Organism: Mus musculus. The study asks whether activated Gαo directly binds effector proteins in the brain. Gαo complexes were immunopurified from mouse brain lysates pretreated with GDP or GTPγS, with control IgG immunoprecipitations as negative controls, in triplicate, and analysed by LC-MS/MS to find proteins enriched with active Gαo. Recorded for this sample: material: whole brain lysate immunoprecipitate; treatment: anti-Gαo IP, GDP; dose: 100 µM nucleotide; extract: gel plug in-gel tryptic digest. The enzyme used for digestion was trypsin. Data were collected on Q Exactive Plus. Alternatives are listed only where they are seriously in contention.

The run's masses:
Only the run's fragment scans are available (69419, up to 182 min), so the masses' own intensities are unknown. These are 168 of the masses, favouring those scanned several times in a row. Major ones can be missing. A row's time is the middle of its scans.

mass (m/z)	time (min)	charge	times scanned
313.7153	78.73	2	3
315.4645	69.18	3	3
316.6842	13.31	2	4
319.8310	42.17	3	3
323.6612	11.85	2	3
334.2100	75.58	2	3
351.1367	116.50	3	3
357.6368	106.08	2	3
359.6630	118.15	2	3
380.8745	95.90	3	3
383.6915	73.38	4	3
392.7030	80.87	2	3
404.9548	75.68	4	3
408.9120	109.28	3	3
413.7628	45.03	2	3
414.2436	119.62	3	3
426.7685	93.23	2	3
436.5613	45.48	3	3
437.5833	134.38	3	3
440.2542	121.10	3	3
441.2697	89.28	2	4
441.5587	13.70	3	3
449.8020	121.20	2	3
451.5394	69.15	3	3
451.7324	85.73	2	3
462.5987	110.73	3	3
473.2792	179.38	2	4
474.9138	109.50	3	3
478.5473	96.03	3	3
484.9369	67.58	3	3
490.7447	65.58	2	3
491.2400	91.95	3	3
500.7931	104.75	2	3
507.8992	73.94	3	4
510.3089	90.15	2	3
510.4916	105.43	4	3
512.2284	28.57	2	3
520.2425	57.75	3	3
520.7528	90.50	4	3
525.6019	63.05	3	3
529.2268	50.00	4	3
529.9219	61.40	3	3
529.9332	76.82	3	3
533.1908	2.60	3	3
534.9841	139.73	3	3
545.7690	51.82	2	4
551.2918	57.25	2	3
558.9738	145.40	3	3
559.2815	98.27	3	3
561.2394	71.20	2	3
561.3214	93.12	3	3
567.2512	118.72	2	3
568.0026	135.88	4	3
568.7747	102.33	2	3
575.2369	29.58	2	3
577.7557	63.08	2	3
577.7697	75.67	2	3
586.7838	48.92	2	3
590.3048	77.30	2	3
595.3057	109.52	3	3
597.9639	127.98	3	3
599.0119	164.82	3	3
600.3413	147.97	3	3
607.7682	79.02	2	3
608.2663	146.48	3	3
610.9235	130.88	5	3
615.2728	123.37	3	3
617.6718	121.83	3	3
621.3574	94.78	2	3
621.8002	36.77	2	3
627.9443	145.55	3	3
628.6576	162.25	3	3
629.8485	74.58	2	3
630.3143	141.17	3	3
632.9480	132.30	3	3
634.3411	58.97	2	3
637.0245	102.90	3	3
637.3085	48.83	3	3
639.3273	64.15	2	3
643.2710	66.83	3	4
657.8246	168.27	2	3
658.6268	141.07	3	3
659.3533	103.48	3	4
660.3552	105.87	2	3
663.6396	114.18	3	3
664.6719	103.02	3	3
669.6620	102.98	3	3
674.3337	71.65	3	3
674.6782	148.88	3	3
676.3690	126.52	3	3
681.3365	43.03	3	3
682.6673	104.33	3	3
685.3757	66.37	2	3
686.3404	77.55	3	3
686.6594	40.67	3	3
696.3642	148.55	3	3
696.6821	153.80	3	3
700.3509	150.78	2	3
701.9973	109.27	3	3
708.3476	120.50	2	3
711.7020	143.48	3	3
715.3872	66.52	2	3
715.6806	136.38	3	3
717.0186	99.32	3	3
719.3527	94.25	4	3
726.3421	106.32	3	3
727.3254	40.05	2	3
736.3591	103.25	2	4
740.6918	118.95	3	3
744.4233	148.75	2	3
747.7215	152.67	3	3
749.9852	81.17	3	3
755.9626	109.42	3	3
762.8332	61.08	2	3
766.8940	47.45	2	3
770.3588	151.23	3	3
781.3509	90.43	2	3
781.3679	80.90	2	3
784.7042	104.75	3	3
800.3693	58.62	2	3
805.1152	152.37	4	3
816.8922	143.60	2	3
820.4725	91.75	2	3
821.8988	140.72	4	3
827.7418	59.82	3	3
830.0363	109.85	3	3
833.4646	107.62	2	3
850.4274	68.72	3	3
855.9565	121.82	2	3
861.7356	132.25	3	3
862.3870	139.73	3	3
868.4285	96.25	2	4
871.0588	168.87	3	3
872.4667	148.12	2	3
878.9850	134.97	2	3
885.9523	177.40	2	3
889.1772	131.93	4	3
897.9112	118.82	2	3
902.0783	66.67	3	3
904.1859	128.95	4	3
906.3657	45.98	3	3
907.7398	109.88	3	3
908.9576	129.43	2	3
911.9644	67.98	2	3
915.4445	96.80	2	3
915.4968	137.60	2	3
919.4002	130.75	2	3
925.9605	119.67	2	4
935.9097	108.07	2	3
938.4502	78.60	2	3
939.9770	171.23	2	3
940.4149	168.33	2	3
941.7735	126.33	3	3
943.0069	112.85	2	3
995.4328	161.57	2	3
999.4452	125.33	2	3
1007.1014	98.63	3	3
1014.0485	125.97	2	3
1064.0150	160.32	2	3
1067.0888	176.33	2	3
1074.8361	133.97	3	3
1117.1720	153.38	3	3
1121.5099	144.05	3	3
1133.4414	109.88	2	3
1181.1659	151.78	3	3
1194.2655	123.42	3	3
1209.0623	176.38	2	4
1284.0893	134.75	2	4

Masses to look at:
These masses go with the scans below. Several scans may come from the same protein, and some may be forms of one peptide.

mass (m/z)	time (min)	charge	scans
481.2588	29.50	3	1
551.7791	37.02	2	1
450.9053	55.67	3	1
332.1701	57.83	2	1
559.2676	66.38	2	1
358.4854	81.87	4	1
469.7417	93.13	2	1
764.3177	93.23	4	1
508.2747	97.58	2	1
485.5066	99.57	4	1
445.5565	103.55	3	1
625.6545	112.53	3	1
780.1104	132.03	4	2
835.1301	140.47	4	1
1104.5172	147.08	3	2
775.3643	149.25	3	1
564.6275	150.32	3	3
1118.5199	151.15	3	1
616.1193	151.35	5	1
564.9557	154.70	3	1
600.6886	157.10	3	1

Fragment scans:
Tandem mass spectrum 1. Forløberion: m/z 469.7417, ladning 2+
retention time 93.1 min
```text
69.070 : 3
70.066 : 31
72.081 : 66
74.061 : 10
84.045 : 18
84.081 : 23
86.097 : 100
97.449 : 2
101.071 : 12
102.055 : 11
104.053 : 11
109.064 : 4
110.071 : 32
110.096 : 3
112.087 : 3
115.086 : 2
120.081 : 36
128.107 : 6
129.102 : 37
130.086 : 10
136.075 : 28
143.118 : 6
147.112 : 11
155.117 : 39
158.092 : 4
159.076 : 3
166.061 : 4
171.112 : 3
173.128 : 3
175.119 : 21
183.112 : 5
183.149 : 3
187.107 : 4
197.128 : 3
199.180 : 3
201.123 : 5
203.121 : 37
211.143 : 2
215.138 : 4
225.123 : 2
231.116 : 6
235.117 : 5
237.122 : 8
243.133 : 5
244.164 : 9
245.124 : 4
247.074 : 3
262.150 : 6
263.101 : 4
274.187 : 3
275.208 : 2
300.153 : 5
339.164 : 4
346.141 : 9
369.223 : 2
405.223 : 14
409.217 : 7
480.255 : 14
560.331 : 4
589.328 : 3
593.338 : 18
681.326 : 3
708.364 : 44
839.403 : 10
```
Proposed peptide: VMDLAFSR (confidence 99%)
Source protein: Cholesterol 24-hydroxylase (Cyp46a1, Q9WVK8)
Peaks accounted for:
175.119,y1
262.150,y2
409.217,y3
480.255,y4
593.338,y5
708.364,y6
839.403,y7
231.116,b2
346.141,b3
158.092,y1-NH3
245.124,y2-NH3
203.121,a2
247.074,internal MD
300.153,internal DLA
72.081,Imm-V
86.097,Imm-L/I
104.053,Imm-M
112.087,Imm-R-NH3
120.081,Imm-F

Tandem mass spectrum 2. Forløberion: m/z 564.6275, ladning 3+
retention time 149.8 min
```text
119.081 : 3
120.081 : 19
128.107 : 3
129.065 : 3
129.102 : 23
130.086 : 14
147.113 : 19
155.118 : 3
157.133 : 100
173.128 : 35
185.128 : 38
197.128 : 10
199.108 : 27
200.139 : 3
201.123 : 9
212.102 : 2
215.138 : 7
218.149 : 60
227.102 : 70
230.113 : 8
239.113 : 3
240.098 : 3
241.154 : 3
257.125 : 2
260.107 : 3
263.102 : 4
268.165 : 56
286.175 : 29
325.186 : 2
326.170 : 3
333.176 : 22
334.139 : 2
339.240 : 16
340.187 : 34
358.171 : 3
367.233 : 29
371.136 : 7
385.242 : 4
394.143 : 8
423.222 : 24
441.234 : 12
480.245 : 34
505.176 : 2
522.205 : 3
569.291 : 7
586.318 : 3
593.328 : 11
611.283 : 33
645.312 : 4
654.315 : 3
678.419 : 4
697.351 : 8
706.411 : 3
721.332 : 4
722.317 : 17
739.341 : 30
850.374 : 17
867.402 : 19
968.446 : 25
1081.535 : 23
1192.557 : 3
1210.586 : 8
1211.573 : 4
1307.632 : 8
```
Proposed peptide: ALTVPELTQQMFDAK (confidence 99%)
Source protein: Tubulin beta-4B chain (Tubb4b, P68372) (or a close relative)
Peaks accounted for:
147.113,y1
218.149,y2
333.176,y3
480.245,y4
611.283,y5
739.341,y6
867.402,y7
968.446,y8
1081.535,y9
1210.586,y10
1307.632,y11
654.315,y11++
185.128,b2
286.175,b3
385.242,b4
129.102,y1-H2O
130.086,y1-NH3
200.139,y2-H2O
201.123,y2-NH3
721.332,y6-H2O
722.317,y6-NH3
850.374,y7-NH3
1192.557,y10-H2O
645.312,y11-H2O++
268.165,b3-H2O
367.233,b4-H2O
593.328,b6-H2O
706.411,b7-H2O
157.133,a2
197.128,internal VP
199.108,internal PE-CO
212.102,internal TQ-H2O
215.138,internal LT
227.102,internal PE
230.113,internal TQ
257.125,internal QQ
260.107,internal QM
263.102,internal FD
326.170,internal VPE
334.139,internal FDA
340.187,internal PEL
358.171,internal TQQ
394.143,internal MFD
441.234,internal PELT
522.205,internal QMFD
569.291,internal PELTQ
697.351,internal PELTQQ
120.081,Imm-F

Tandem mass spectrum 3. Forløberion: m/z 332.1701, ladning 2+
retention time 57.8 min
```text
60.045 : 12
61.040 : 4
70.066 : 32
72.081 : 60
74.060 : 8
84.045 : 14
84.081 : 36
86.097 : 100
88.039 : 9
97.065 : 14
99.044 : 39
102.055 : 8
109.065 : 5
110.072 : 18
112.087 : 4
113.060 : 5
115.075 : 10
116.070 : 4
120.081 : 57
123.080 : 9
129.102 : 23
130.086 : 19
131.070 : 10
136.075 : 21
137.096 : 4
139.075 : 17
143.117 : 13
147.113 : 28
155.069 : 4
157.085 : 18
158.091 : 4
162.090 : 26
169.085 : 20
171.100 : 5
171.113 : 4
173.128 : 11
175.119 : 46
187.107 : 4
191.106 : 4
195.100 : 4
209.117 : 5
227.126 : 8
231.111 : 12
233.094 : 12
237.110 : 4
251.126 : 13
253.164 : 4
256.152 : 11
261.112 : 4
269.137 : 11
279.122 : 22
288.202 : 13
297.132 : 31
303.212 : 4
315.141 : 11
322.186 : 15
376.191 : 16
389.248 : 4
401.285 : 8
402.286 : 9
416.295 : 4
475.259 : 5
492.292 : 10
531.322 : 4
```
Proposed peptide: no reliable match

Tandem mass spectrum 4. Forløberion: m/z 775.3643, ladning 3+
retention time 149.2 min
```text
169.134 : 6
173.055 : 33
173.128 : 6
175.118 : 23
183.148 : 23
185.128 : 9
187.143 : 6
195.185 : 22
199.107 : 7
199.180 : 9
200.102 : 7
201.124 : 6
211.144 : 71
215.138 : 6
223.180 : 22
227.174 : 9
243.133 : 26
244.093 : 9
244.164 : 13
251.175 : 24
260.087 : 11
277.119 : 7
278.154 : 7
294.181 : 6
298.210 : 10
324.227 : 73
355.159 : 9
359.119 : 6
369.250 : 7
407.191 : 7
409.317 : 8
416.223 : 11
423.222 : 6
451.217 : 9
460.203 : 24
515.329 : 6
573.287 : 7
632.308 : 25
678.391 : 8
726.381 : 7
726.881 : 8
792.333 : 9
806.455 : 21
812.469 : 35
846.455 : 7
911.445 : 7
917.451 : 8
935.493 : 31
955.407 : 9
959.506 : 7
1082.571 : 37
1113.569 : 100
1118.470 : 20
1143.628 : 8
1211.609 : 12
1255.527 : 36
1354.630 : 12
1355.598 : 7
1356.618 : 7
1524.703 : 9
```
Proposed peptide: DGSDGAALLAVVHYYC(+57.02)PEQMK (confidence 99%)
Source protein: Calmodulin-regulated spectrin-associated protein 1 (Camsap1, A2AHC3)
Peaks accounted for:
278.154,y2
632.308,y5
792.333,y6
955.407,y7
1118.470,y8
1255.527,y9
1524.703,y12
911.445,y15++
173.055,b2
260.087,b3

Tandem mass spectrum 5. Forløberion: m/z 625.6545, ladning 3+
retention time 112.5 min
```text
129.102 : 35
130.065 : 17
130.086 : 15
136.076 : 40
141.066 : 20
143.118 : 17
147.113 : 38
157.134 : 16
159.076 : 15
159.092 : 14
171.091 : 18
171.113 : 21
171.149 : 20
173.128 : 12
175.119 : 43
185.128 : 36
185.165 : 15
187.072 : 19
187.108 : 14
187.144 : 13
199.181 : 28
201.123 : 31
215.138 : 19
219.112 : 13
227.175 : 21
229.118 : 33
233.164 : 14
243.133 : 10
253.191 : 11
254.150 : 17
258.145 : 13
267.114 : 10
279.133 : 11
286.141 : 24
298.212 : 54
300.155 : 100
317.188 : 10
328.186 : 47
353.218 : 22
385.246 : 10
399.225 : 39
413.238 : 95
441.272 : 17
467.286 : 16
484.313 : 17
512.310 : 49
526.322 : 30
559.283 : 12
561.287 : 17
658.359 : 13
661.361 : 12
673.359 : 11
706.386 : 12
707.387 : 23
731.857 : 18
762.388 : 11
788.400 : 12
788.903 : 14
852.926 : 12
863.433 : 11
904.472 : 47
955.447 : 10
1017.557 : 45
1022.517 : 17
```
Proposed peptide: VAELSSTVDAAREELER (confidence 90%)
Source protein: Ankyrin repeat domain-containing protein 24 (Ankrd24, Q80VM7)
Peaks accounted for:
175.119,y1
731.857,y13++
788.400,y14++
852.926,y15++
171.113,b2
300.155,b3
413.238,b4
143.118,a2
385.246,a4
286.141,internal VDA
788.903,y14++ 13C

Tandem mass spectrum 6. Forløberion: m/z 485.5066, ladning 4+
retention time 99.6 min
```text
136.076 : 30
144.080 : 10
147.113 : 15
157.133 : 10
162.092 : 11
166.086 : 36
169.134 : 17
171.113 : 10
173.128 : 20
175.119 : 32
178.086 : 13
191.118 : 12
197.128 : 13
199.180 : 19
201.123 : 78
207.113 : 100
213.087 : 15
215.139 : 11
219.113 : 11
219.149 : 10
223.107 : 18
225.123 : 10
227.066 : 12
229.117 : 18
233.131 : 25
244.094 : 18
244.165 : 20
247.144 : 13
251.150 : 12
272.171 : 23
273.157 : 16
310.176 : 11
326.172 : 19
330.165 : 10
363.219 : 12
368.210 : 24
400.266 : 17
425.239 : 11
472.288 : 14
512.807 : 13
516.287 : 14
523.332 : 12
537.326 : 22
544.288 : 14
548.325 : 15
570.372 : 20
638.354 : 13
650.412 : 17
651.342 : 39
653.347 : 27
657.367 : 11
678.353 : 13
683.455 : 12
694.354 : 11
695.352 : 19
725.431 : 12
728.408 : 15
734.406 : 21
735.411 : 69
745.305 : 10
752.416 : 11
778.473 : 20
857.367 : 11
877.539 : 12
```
Proposed peptide: DLSDAQDVAFVQLHKPR (confidence 99%)
Source protein: Calmodulin-regulated spectrin-associated protein 1 (Camsap1, A2AHC3)
Peaks accounted for:
175.119,y1
272.171,y2
400.266,y3
537.326,y4
650.412,y5
778.473,y6
877.539,y7
512.807,y8++
548.325,y9++
229.117,b2
745.305,b7
201.123,a2

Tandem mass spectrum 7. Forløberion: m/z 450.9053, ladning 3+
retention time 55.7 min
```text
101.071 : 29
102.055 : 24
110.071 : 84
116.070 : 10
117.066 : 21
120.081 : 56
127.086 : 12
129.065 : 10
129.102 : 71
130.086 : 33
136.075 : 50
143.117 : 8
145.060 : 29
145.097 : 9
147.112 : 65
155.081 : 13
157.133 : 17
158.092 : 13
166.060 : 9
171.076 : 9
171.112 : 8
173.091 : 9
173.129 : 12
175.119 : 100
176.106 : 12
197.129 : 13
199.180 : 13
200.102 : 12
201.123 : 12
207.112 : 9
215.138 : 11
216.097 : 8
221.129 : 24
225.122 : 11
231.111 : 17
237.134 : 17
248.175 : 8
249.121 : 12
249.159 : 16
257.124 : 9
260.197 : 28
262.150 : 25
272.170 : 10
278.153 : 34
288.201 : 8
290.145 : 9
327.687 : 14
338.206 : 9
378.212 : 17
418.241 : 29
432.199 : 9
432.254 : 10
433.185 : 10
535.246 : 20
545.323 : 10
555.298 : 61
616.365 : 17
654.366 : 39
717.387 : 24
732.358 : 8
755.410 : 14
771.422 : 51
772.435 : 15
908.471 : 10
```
Proposed peptide: SGAQVHPEGVELK (confidence 99%)
Source protein: Guanine nucleotide-exchange factor SEC12 (Preb, Q9WUQ2)
Peaks accounted for:
147.112,y1
260.197,y2
545.323,y5
771.422,y7
145.060,b2
216.097,b3
432.199,b9++
129.102,y1-H2O
130.086,y1-NH3
117.066,a2
257.124,internal GAQ
101.071,Imm-Q
102.055,Imm-E
110.071,Imm-H

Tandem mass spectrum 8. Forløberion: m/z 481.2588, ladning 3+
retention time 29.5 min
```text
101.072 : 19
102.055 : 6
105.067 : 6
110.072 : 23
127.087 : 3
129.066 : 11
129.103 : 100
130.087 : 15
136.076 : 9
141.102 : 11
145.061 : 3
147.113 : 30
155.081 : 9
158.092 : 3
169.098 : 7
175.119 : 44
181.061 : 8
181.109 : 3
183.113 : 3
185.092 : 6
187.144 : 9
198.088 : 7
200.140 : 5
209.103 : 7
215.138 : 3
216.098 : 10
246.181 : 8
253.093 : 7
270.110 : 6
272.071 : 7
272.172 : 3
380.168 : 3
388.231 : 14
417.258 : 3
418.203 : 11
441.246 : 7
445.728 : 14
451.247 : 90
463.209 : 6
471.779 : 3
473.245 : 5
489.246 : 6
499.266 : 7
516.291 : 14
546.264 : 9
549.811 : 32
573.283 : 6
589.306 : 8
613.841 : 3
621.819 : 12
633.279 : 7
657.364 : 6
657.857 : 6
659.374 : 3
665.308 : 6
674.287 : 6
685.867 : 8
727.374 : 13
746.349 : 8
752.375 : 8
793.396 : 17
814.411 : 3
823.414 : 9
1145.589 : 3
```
Proposed peptide: AKPGDEGKVEQGVK (confidence 90%)
Source protein: Pleckstrin homology domain-containing family G member 5 (Plekhg5, Q66T02)
Peaks accounted for:
147.113,y1
246.181,y2
659.374,y6
1145.589,y11
621.819,y12++
685.867,y13++
200.140,b2
129.103,y1-H2O
130.087,y1-NH3
183.113,b2-NH3
169.098,b4-NH3++
101.072,Imm-Q
102.055,Imm-E

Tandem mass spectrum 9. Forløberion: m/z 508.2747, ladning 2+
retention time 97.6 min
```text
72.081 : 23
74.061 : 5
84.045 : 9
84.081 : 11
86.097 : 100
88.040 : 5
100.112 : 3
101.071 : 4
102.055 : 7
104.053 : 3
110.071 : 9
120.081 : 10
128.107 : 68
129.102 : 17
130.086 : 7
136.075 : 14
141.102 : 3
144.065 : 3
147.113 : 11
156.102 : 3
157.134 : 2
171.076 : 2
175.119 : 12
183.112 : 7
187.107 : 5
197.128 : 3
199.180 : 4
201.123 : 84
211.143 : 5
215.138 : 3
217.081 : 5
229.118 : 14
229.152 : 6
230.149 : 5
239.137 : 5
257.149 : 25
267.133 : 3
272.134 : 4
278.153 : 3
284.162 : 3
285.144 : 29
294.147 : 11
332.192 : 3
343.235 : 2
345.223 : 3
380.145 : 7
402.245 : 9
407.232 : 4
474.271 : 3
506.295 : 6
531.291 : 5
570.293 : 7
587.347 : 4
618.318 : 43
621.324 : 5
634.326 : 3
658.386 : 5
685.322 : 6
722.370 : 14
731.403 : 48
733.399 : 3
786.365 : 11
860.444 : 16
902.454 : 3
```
Proposed peptide: (+42.01)-IEISELNR (confidence 85%)
Source protein: Keratin, type II cytoskeletal 2 epidermal (KRT2, P35908, Homo sapiens) (or a close relative), a common contaminant
Peaks accounted for:
175.119,y1
402.245,y3
531.291,y4
618.318,y5
731.403,y6
860.444,y7
156.102,b1
285.144,b2
272.134,y2-NH3
267.133,b2-H2O
128.107,a1
257.149,a2
183.112,internal IS-H2O
201.123,internal IS
217.081,internal SE
84.045,Imm-E-H2O
86.097,Imm-L/I
102.055,Imm-E

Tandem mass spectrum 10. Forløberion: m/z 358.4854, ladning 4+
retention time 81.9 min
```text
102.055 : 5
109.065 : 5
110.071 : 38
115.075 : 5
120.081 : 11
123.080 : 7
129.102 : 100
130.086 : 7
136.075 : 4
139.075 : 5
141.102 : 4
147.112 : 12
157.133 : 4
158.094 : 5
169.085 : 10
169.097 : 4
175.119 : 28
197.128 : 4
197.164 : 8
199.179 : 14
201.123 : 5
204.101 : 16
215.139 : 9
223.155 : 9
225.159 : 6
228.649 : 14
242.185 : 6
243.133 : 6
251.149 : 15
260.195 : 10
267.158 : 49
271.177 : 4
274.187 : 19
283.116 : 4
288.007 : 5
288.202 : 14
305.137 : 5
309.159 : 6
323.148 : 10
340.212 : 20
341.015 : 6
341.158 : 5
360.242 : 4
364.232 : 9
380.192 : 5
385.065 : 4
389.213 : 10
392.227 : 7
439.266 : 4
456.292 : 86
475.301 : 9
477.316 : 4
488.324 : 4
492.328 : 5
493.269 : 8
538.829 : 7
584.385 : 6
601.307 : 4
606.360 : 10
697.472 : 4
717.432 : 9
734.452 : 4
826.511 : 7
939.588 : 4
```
Proposed peptide: KLIHLEIKPAIR (confidence 99%)
Source protein: Dual specificity mitogen-activated protein kinase kinase 1 (Map2k1, P31938)
Peaks accounted for:
175.119,y1
288.202,y2
456.292,y4
228.649,y4++
584.385,y5
697.472,y6
826.511,y7
939.588,y8
538.829,y9++
242.185,b2
492.328,b4
734.452,b6
488.324,b8++
158.094,y1-NH3
271.177,y2-NH3
439.266,y4-NH3
225.159,b2-NH3
475.301,b4-NH3
717.432,b6-NH3
364.232,internal LIH
380.192,internal HLE
477.316,internal LIHL
102.055,Imm-E
110.071,Imm-H

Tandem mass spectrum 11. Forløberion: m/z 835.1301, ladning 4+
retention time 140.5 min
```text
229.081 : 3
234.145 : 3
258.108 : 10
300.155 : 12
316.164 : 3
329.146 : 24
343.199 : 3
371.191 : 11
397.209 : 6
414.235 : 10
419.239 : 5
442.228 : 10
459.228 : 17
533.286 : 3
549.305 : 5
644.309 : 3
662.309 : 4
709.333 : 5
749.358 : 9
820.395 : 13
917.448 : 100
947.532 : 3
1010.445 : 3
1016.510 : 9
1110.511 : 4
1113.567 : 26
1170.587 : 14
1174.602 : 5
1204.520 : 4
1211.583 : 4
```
Proposed peptide: none found

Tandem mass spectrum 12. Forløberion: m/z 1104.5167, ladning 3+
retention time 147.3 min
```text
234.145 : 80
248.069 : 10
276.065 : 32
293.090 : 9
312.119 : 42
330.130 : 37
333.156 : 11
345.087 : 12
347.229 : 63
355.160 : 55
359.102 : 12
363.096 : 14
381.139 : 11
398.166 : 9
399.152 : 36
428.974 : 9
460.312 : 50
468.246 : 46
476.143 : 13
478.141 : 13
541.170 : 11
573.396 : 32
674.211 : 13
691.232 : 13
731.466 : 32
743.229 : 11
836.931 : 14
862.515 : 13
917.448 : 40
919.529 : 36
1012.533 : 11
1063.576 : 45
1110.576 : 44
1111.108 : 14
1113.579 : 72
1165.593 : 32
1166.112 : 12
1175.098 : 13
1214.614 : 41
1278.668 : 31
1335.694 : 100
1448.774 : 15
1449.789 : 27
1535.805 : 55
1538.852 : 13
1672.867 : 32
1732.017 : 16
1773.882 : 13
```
Proposed peptide: EAESC(+57.02)DC(+57.02)LQGFQLTHSLGGGTGSGMGTLLISK (confidence 90%)
Source protein: Tubulin beta-4B chain (Tubb4b, P68372) (or a close relative)
Peaks accounted for:
234.145,y2
347.229,y3
460.312,y4
573.396,y5
731.466,y7
862.515,y8
919.529,y9
1063.576,y11
1278.668,y14
1335.694,y15
1448.774,y16
1535.805,y17
1672.867,y18
836.931,y18++
330.130,b3
1165.593,y24-NH3++
312.119,b3-H2O
399.152,b4-H2O
674.211,b6-H2O
248.069,internal SC(+57.02)
276.065,internal C(+57.02)D
333.156,internal QGF
345.087,internal SC(+57.02)D-H2O
363.096,internal SC(+57.02)D

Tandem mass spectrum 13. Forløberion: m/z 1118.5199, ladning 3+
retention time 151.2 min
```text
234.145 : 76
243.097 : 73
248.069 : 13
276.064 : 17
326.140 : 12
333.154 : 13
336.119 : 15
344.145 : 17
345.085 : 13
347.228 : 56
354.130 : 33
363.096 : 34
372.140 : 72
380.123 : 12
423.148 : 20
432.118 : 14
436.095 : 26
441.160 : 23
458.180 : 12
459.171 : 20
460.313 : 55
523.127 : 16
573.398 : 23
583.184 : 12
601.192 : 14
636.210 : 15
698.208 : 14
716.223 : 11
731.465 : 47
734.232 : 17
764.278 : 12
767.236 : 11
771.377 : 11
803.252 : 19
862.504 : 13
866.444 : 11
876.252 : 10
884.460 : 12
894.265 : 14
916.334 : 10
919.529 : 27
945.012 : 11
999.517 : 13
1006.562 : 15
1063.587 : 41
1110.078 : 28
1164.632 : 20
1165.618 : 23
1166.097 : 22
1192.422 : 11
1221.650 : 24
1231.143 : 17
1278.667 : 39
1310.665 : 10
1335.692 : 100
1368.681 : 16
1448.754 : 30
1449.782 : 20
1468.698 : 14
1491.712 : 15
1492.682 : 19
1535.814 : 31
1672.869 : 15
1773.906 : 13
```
Compared with scan 12, the neutral mass is about 42.01 Da heavier. The peaks in common include that scan's y7, y8, y9, y11, y14, y15, y17 and y18. Moved by the same mass: scan 12's b3 to 372.140.
Proposed peptide: (+42.01)-EAESC(+57.02)DC(+57.02)LQGFQLTHSLGGGTGSGMGTLLISK (confidence 85%)
Source protein: Tubulin beta-4B chain (Tubb4b, P68372) (or a close relative)
Peaks accounted for:
234.145,y2
347.228,y3
460.313,y4
573.398,y5
731.465,y7
862.504,y8
919.529,y9
1006.562,y10
1063.587,y11
1164.632,y12
1221.650,y13
1278.667,y14
1335.692,y15
1535.814,y17
1672.869,y18
1773.906,y19
1110.078,y23++
1310.665,y26++
1491.712,y29++
243.097,b2
372.140,b3
459.171,b4
734.232,b6
894.265,b7
1192.422,b10
999.517,y21-NH3++
354.130,b3-H2O
441.160,b4-H2O
601.192,b5-H2O
716.223,b6-H2O
876.252,b7-H2O
344.145,a3
248.069,internal SC(+57.02)
276.064,internal C(+57.02)D
333.154,internal QGF
345.085,internal SC(+57.02)D-H2O
363.096,internal SC(+57.02)D
436.095,internal C(+57.02)DC(+57.02)
523.127,internal SC(+57.02)DC(+57.02)

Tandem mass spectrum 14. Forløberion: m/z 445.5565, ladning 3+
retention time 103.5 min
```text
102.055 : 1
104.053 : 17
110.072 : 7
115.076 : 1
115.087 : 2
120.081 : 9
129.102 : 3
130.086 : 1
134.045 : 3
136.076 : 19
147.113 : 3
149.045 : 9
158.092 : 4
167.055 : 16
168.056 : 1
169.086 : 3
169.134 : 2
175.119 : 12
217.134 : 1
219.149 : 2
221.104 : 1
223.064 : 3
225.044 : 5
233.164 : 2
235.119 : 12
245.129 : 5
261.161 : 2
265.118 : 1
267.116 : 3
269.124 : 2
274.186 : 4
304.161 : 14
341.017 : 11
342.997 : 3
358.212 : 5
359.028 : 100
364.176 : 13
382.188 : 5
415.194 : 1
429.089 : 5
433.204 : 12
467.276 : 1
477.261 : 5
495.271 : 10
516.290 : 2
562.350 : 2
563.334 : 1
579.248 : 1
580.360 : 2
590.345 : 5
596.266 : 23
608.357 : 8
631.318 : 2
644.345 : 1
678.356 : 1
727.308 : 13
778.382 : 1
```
Proposed peptide: HPFILMYEER (confidence 99%)
Source protein: Dual specificity mitogen-activated protein kinase kinase 4 (Map2k4, P47809)
Peaks accounted for:
175.119,y1
304.161,y2
433.204,y3
596.266,y4
727.308,y5
235.119,b2
382.188,b3
495.271,b4
608.357,b5
158.092,y1-NH3
415.194,y3-H2O
364.176,b3-H2O
477.261,b4-H2O
590.345,b5-H2O
467.276,a4
580.360,a5
217.134,internal PF-CO
233.164,internal FI-CO
245.129,internal PF
261.161,internal FI
358.212,internal PFI
102.055,Imm-E
104.053,Imm-M
110.072,Imm-H
120.081,Imm-F
136.076,Imm-Y

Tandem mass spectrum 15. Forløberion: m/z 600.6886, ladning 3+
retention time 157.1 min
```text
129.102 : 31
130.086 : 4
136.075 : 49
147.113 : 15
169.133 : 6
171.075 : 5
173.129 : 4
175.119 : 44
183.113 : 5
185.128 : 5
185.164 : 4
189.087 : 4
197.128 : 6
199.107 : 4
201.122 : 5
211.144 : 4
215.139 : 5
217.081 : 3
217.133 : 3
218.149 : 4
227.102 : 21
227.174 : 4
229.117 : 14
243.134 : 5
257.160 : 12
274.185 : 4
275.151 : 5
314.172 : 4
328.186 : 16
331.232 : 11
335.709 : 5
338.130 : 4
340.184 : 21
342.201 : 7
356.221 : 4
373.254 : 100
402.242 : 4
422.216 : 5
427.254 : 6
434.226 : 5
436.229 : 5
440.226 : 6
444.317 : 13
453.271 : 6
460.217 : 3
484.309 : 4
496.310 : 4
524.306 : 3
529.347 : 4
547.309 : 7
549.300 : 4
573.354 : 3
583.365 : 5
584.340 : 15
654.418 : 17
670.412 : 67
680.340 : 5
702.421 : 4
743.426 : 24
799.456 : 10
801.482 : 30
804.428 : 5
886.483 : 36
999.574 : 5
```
Proposed peptide: VKELLAFLSEPEILAK (confidence 99%)
Source protein: RAB7A-interacting MON1-CCZ1 complex subunit 1 (Rimoc1, Q8BR90)
Peaks accounted for:
147.113,y1
218.149,y2
331.232,y3
444.317,y4
573.354,y5
670.412,y6
335.709,y6++
799.456,y7
886.483,y8
999.574,y9
654.418,b6
801.482,b7
129.102,y1-H2O
130.086,y1-NH3
201.122,y2-NH3
211.144,b2-NH3
340.184,b3-NH3
453.271,b4-NH3
427.254,internal ELLA
484.309,internal KELL
524.306,internal PEILA

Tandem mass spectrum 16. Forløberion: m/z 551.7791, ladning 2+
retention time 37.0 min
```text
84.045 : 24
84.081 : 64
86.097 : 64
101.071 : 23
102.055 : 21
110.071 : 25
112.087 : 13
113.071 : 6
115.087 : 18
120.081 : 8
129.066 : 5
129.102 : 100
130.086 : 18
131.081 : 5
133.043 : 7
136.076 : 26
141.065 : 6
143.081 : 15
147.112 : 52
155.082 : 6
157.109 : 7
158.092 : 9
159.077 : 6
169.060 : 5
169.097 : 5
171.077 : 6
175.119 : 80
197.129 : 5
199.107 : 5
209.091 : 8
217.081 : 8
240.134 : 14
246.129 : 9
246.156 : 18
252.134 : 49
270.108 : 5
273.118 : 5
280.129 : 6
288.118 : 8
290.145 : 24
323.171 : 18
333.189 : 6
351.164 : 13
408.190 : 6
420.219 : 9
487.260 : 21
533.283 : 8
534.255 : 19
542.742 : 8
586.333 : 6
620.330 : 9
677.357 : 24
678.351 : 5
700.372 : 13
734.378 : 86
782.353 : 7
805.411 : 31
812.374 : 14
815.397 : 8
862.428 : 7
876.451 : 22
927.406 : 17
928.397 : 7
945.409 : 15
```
Proposed peptide: EPAAGGSLSGTR (confidence 99%)
Source protein: TBC1 domain family member 10A (Tbc1d10a, P58802)
Peaks accounted for:
175.119,y1
333.189,y3
420.219,y4
620.330,y6
677.357,y7
734.378,y8
805.411,y9
876.451,y10
487.260,y11++
157.109,y1-H2O
158.092,y1-NH3
209.091,b2-H2O
280.129,b3-H2O
351.164,b4-H2O
408.190,b5-H2O
102.055,a1
199.107,a2
240.134,internal PAA
273.118,internal AGGS
84.045,Imm-E-H2O
86.097,Imm-L/I
112.087,Imm-R-NH3

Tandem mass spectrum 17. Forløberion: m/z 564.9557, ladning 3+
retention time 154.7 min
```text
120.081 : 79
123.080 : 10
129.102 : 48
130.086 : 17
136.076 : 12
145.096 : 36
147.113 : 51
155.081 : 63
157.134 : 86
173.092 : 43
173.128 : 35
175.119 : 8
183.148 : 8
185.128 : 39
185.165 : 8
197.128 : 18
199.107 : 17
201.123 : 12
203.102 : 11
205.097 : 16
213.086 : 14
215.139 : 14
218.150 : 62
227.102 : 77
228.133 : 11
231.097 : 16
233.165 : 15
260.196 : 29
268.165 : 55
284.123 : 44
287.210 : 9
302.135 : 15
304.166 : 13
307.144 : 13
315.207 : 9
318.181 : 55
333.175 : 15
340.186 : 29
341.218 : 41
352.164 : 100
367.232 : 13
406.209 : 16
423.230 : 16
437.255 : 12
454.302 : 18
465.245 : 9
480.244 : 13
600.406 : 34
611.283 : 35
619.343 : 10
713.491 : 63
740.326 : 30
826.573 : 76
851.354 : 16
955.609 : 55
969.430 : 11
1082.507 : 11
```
Against scan 2, this peptide measures about 0.98 Da heavier. Shared peaks include that scan's b2, y1, y2, y3, y4 and y5. Moved by the same mass: scan 2's y6 to 740.326, y8 to 969.430, y9 to 1082.507.
Proposed peptide: ALTVPELTQQ(+0.98)MFDAK (confidence 98%)
Source protein: Tubulin beta-4B chain (Tubb4b, P68372) (or a close relative)
Peaks accounted for:
147.113,y1
218.150,y2
333.175,y3
480.244,y4
611.283,y5
740.326,y6
969.430,y8
1082.507,y9
185.128,b2
129.102,y1-H2O
130.086,y1-NH3
201.123,y2-NH3
851.354,y7-NH3
268.165,b3-H2O
367.232,b4-H2O
157.134,a2
340.186,internal PEL
120.081,Imm-F

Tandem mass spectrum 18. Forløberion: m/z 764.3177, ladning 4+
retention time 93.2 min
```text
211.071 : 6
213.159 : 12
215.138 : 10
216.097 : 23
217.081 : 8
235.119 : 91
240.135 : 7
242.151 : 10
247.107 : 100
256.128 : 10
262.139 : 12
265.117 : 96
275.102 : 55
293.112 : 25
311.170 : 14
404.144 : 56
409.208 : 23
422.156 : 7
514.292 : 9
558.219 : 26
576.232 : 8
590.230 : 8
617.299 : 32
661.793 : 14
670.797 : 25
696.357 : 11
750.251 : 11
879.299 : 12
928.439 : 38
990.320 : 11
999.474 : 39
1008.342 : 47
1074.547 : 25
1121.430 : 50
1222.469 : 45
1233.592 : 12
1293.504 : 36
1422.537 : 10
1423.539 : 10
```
Proposed peptide: no peptide assigned

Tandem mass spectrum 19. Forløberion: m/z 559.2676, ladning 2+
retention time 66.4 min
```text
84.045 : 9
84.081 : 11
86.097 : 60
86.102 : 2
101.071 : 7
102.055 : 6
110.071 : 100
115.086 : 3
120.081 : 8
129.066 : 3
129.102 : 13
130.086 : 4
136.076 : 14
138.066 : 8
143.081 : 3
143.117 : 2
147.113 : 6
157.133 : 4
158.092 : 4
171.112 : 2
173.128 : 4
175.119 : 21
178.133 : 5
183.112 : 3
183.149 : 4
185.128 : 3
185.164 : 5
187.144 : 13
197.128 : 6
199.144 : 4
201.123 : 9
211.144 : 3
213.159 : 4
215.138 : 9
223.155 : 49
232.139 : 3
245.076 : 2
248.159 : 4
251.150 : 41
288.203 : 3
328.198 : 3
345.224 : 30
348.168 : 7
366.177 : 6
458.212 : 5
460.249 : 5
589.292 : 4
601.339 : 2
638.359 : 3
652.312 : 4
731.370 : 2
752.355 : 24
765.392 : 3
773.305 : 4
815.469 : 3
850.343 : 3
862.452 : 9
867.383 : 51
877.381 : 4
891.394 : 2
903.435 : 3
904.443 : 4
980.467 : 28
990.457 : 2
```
Proposed peptide: HLDYEDLGR (confidence 99%)
Source protein: Cholesterol 24-hydroxylase (Cyp46a1, Q9WVK8)
Peaks accounted for:
175.119,y1
232.139,y2
345.224,y3
460.249,y4
589.292,y5
752.355,y6
867.383,y7
980.467,y8
251.150,b2
366.177,b3
773.305,b6
158.092,y1-NH3
328.198,y3-NH3
348.168,b3-H2O
223.155,a2
143.117,internal LG-CO
171.112,internal LG
245.076,internal ED
84.045,Imm-E-H2O
86.097,Imm-L/I
102.055,Imm-E
110.071,Imm-H
136.076,Imm-Y

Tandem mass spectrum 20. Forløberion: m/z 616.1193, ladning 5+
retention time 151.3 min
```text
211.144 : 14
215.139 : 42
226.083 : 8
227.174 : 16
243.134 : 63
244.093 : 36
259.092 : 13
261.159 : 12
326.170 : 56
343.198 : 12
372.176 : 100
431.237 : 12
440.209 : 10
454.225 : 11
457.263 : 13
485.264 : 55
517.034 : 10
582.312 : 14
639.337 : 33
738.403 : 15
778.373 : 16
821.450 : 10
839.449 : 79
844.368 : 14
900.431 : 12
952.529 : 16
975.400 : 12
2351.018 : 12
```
Proposed peptide: IEEIPLDQVDIDKENEMLITVAHFHK (confidence 90%)
Source protein: Ubiquitin carboxyl-terminal hydrolase 7 (Usp7, Q6A4J8)
Peaks accounted for:
431.237,y3
639.337,y5
738.403,y6
839.449,y7
952.529,y8
243.134,b2
372.176,b3
485.264,b4
582.312,b5
821.450,y7-H2O
215.139,a2
457.263,a4
211.144,internal IP
227.174,internal LI
244.093,internal DQ
259.092,internal EE
326.170,internal PLD

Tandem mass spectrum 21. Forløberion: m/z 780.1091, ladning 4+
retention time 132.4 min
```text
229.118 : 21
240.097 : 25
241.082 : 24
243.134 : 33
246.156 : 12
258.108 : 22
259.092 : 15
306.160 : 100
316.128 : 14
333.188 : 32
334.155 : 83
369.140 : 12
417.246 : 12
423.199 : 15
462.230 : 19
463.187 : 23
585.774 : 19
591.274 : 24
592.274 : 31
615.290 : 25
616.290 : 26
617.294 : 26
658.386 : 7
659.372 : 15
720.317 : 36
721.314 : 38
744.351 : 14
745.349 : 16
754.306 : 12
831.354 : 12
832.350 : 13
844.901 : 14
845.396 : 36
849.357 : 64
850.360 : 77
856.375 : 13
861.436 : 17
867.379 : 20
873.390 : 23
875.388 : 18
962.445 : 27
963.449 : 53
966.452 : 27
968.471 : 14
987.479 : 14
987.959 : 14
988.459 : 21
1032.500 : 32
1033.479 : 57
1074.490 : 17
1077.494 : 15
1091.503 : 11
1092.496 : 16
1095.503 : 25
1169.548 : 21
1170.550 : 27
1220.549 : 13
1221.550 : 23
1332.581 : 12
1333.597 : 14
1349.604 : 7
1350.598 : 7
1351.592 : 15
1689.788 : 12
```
Proposed peptide: FWEVISDEHGIDPTGTYHGDSDLQ(+0.98)LER (confidence 85%)
Source protein: Tubulin beta-4B chain (Tubb4b, P68372) (or a close relative)
Peaks accounted for:
417.246,y3
659.372,y5
861.436,y7
1033.479,y9
1170.550,y10
585.774,y10++
1333.597,y11
1689.788,y15
845.396,y15++
987.959,y18++
334.155,b2
988.459,b8-H2O
306.160,a2
423.199,internal HGID

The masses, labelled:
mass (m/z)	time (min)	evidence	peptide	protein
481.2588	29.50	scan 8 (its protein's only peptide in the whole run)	AKPGDEGKVEQGVK	Plekhg5 (rests on one peptide)
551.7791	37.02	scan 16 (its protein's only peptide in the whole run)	EPAAGGSLSGTR	Tbc1d10a (rests on one peptide)
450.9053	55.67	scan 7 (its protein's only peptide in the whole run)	SGAQVHPEGVELK	Preb (rests on one peptide)
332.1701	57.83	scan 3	unknown	-
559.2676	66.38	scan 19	HLDYEDLGR	Cyp46a1
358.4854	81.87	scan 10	KLIHLEIKPAIR	Map2k1
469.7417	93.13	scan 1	VMDLAFSR	Cyp46a1
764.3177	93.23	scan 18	unknown	-
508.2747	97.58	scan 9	(+42.01)-IEISELNR	KRT2 of Homo sapiens (or a close relative), a contaminant
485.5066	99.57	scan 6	DLSDAQDVAFVQLHKPR	Camsap1
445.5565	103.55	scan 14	HPFILMYEER	Map2k4
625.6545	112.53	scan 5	VAELSSTVDAAREELER	Ankrd24
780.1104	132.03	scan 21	FWEVISDEHGIDPTGTYHGDSDLQ(+0.98)LER	Tubb4b (or a close relative)
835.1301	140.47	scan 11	unknown	-
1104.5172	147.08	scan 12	EAESC(+57.02)DC(+57.02)LQGFQLTHSLGGGTGSGMGTLLISK	Tubb4b (or a close relative)
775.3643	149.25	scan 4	DGSDGAALLAVVHYYC(+57.02)PEQMK	Camsap1
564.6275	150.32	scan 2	ALTVPELTQQMFDAK	Tubb4b (or a close relative)
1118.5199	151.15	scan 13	(+42.01)-EAESC(+57.02)DC(+57.02)LQGFQLTHSLGGGTGSGMGTLLISK	Tubb4b (or a close relative)
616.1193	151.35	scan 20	IEEIPLDQVDIDKENEMLITVAHFHK	Usp7
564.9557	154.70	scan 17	ALTVPELTQQ(+0.98)MFDAK	Tubb4b (or a close relative)
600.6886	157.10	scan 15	VKELLAFLSEPEILAK	Rimoc1

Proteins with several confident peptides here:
- Scans 1 and 19: 2 peptides of Cholesterol 24-hydroxylase (Cyp46a1, Q9WVK8). These scans cover residues 140-147 and 341-349 of its 500 residues.
- Scans 2, 12, 13, 17 and 21: 3 peptides of Tubulin beta-4B chain (Tubb4b, P68372). These scans cover residues 20-46, 123-154 and 283-297 of its 445 residues. Each could also come from a close relative.
- Scans 4 and 6: 2 peptides of Calmodulin-regulated spectrin-associated protein 1 (Camsap1, A2AHC3). These scans cover residues 246-266 and 962-978 of its 1581 residues.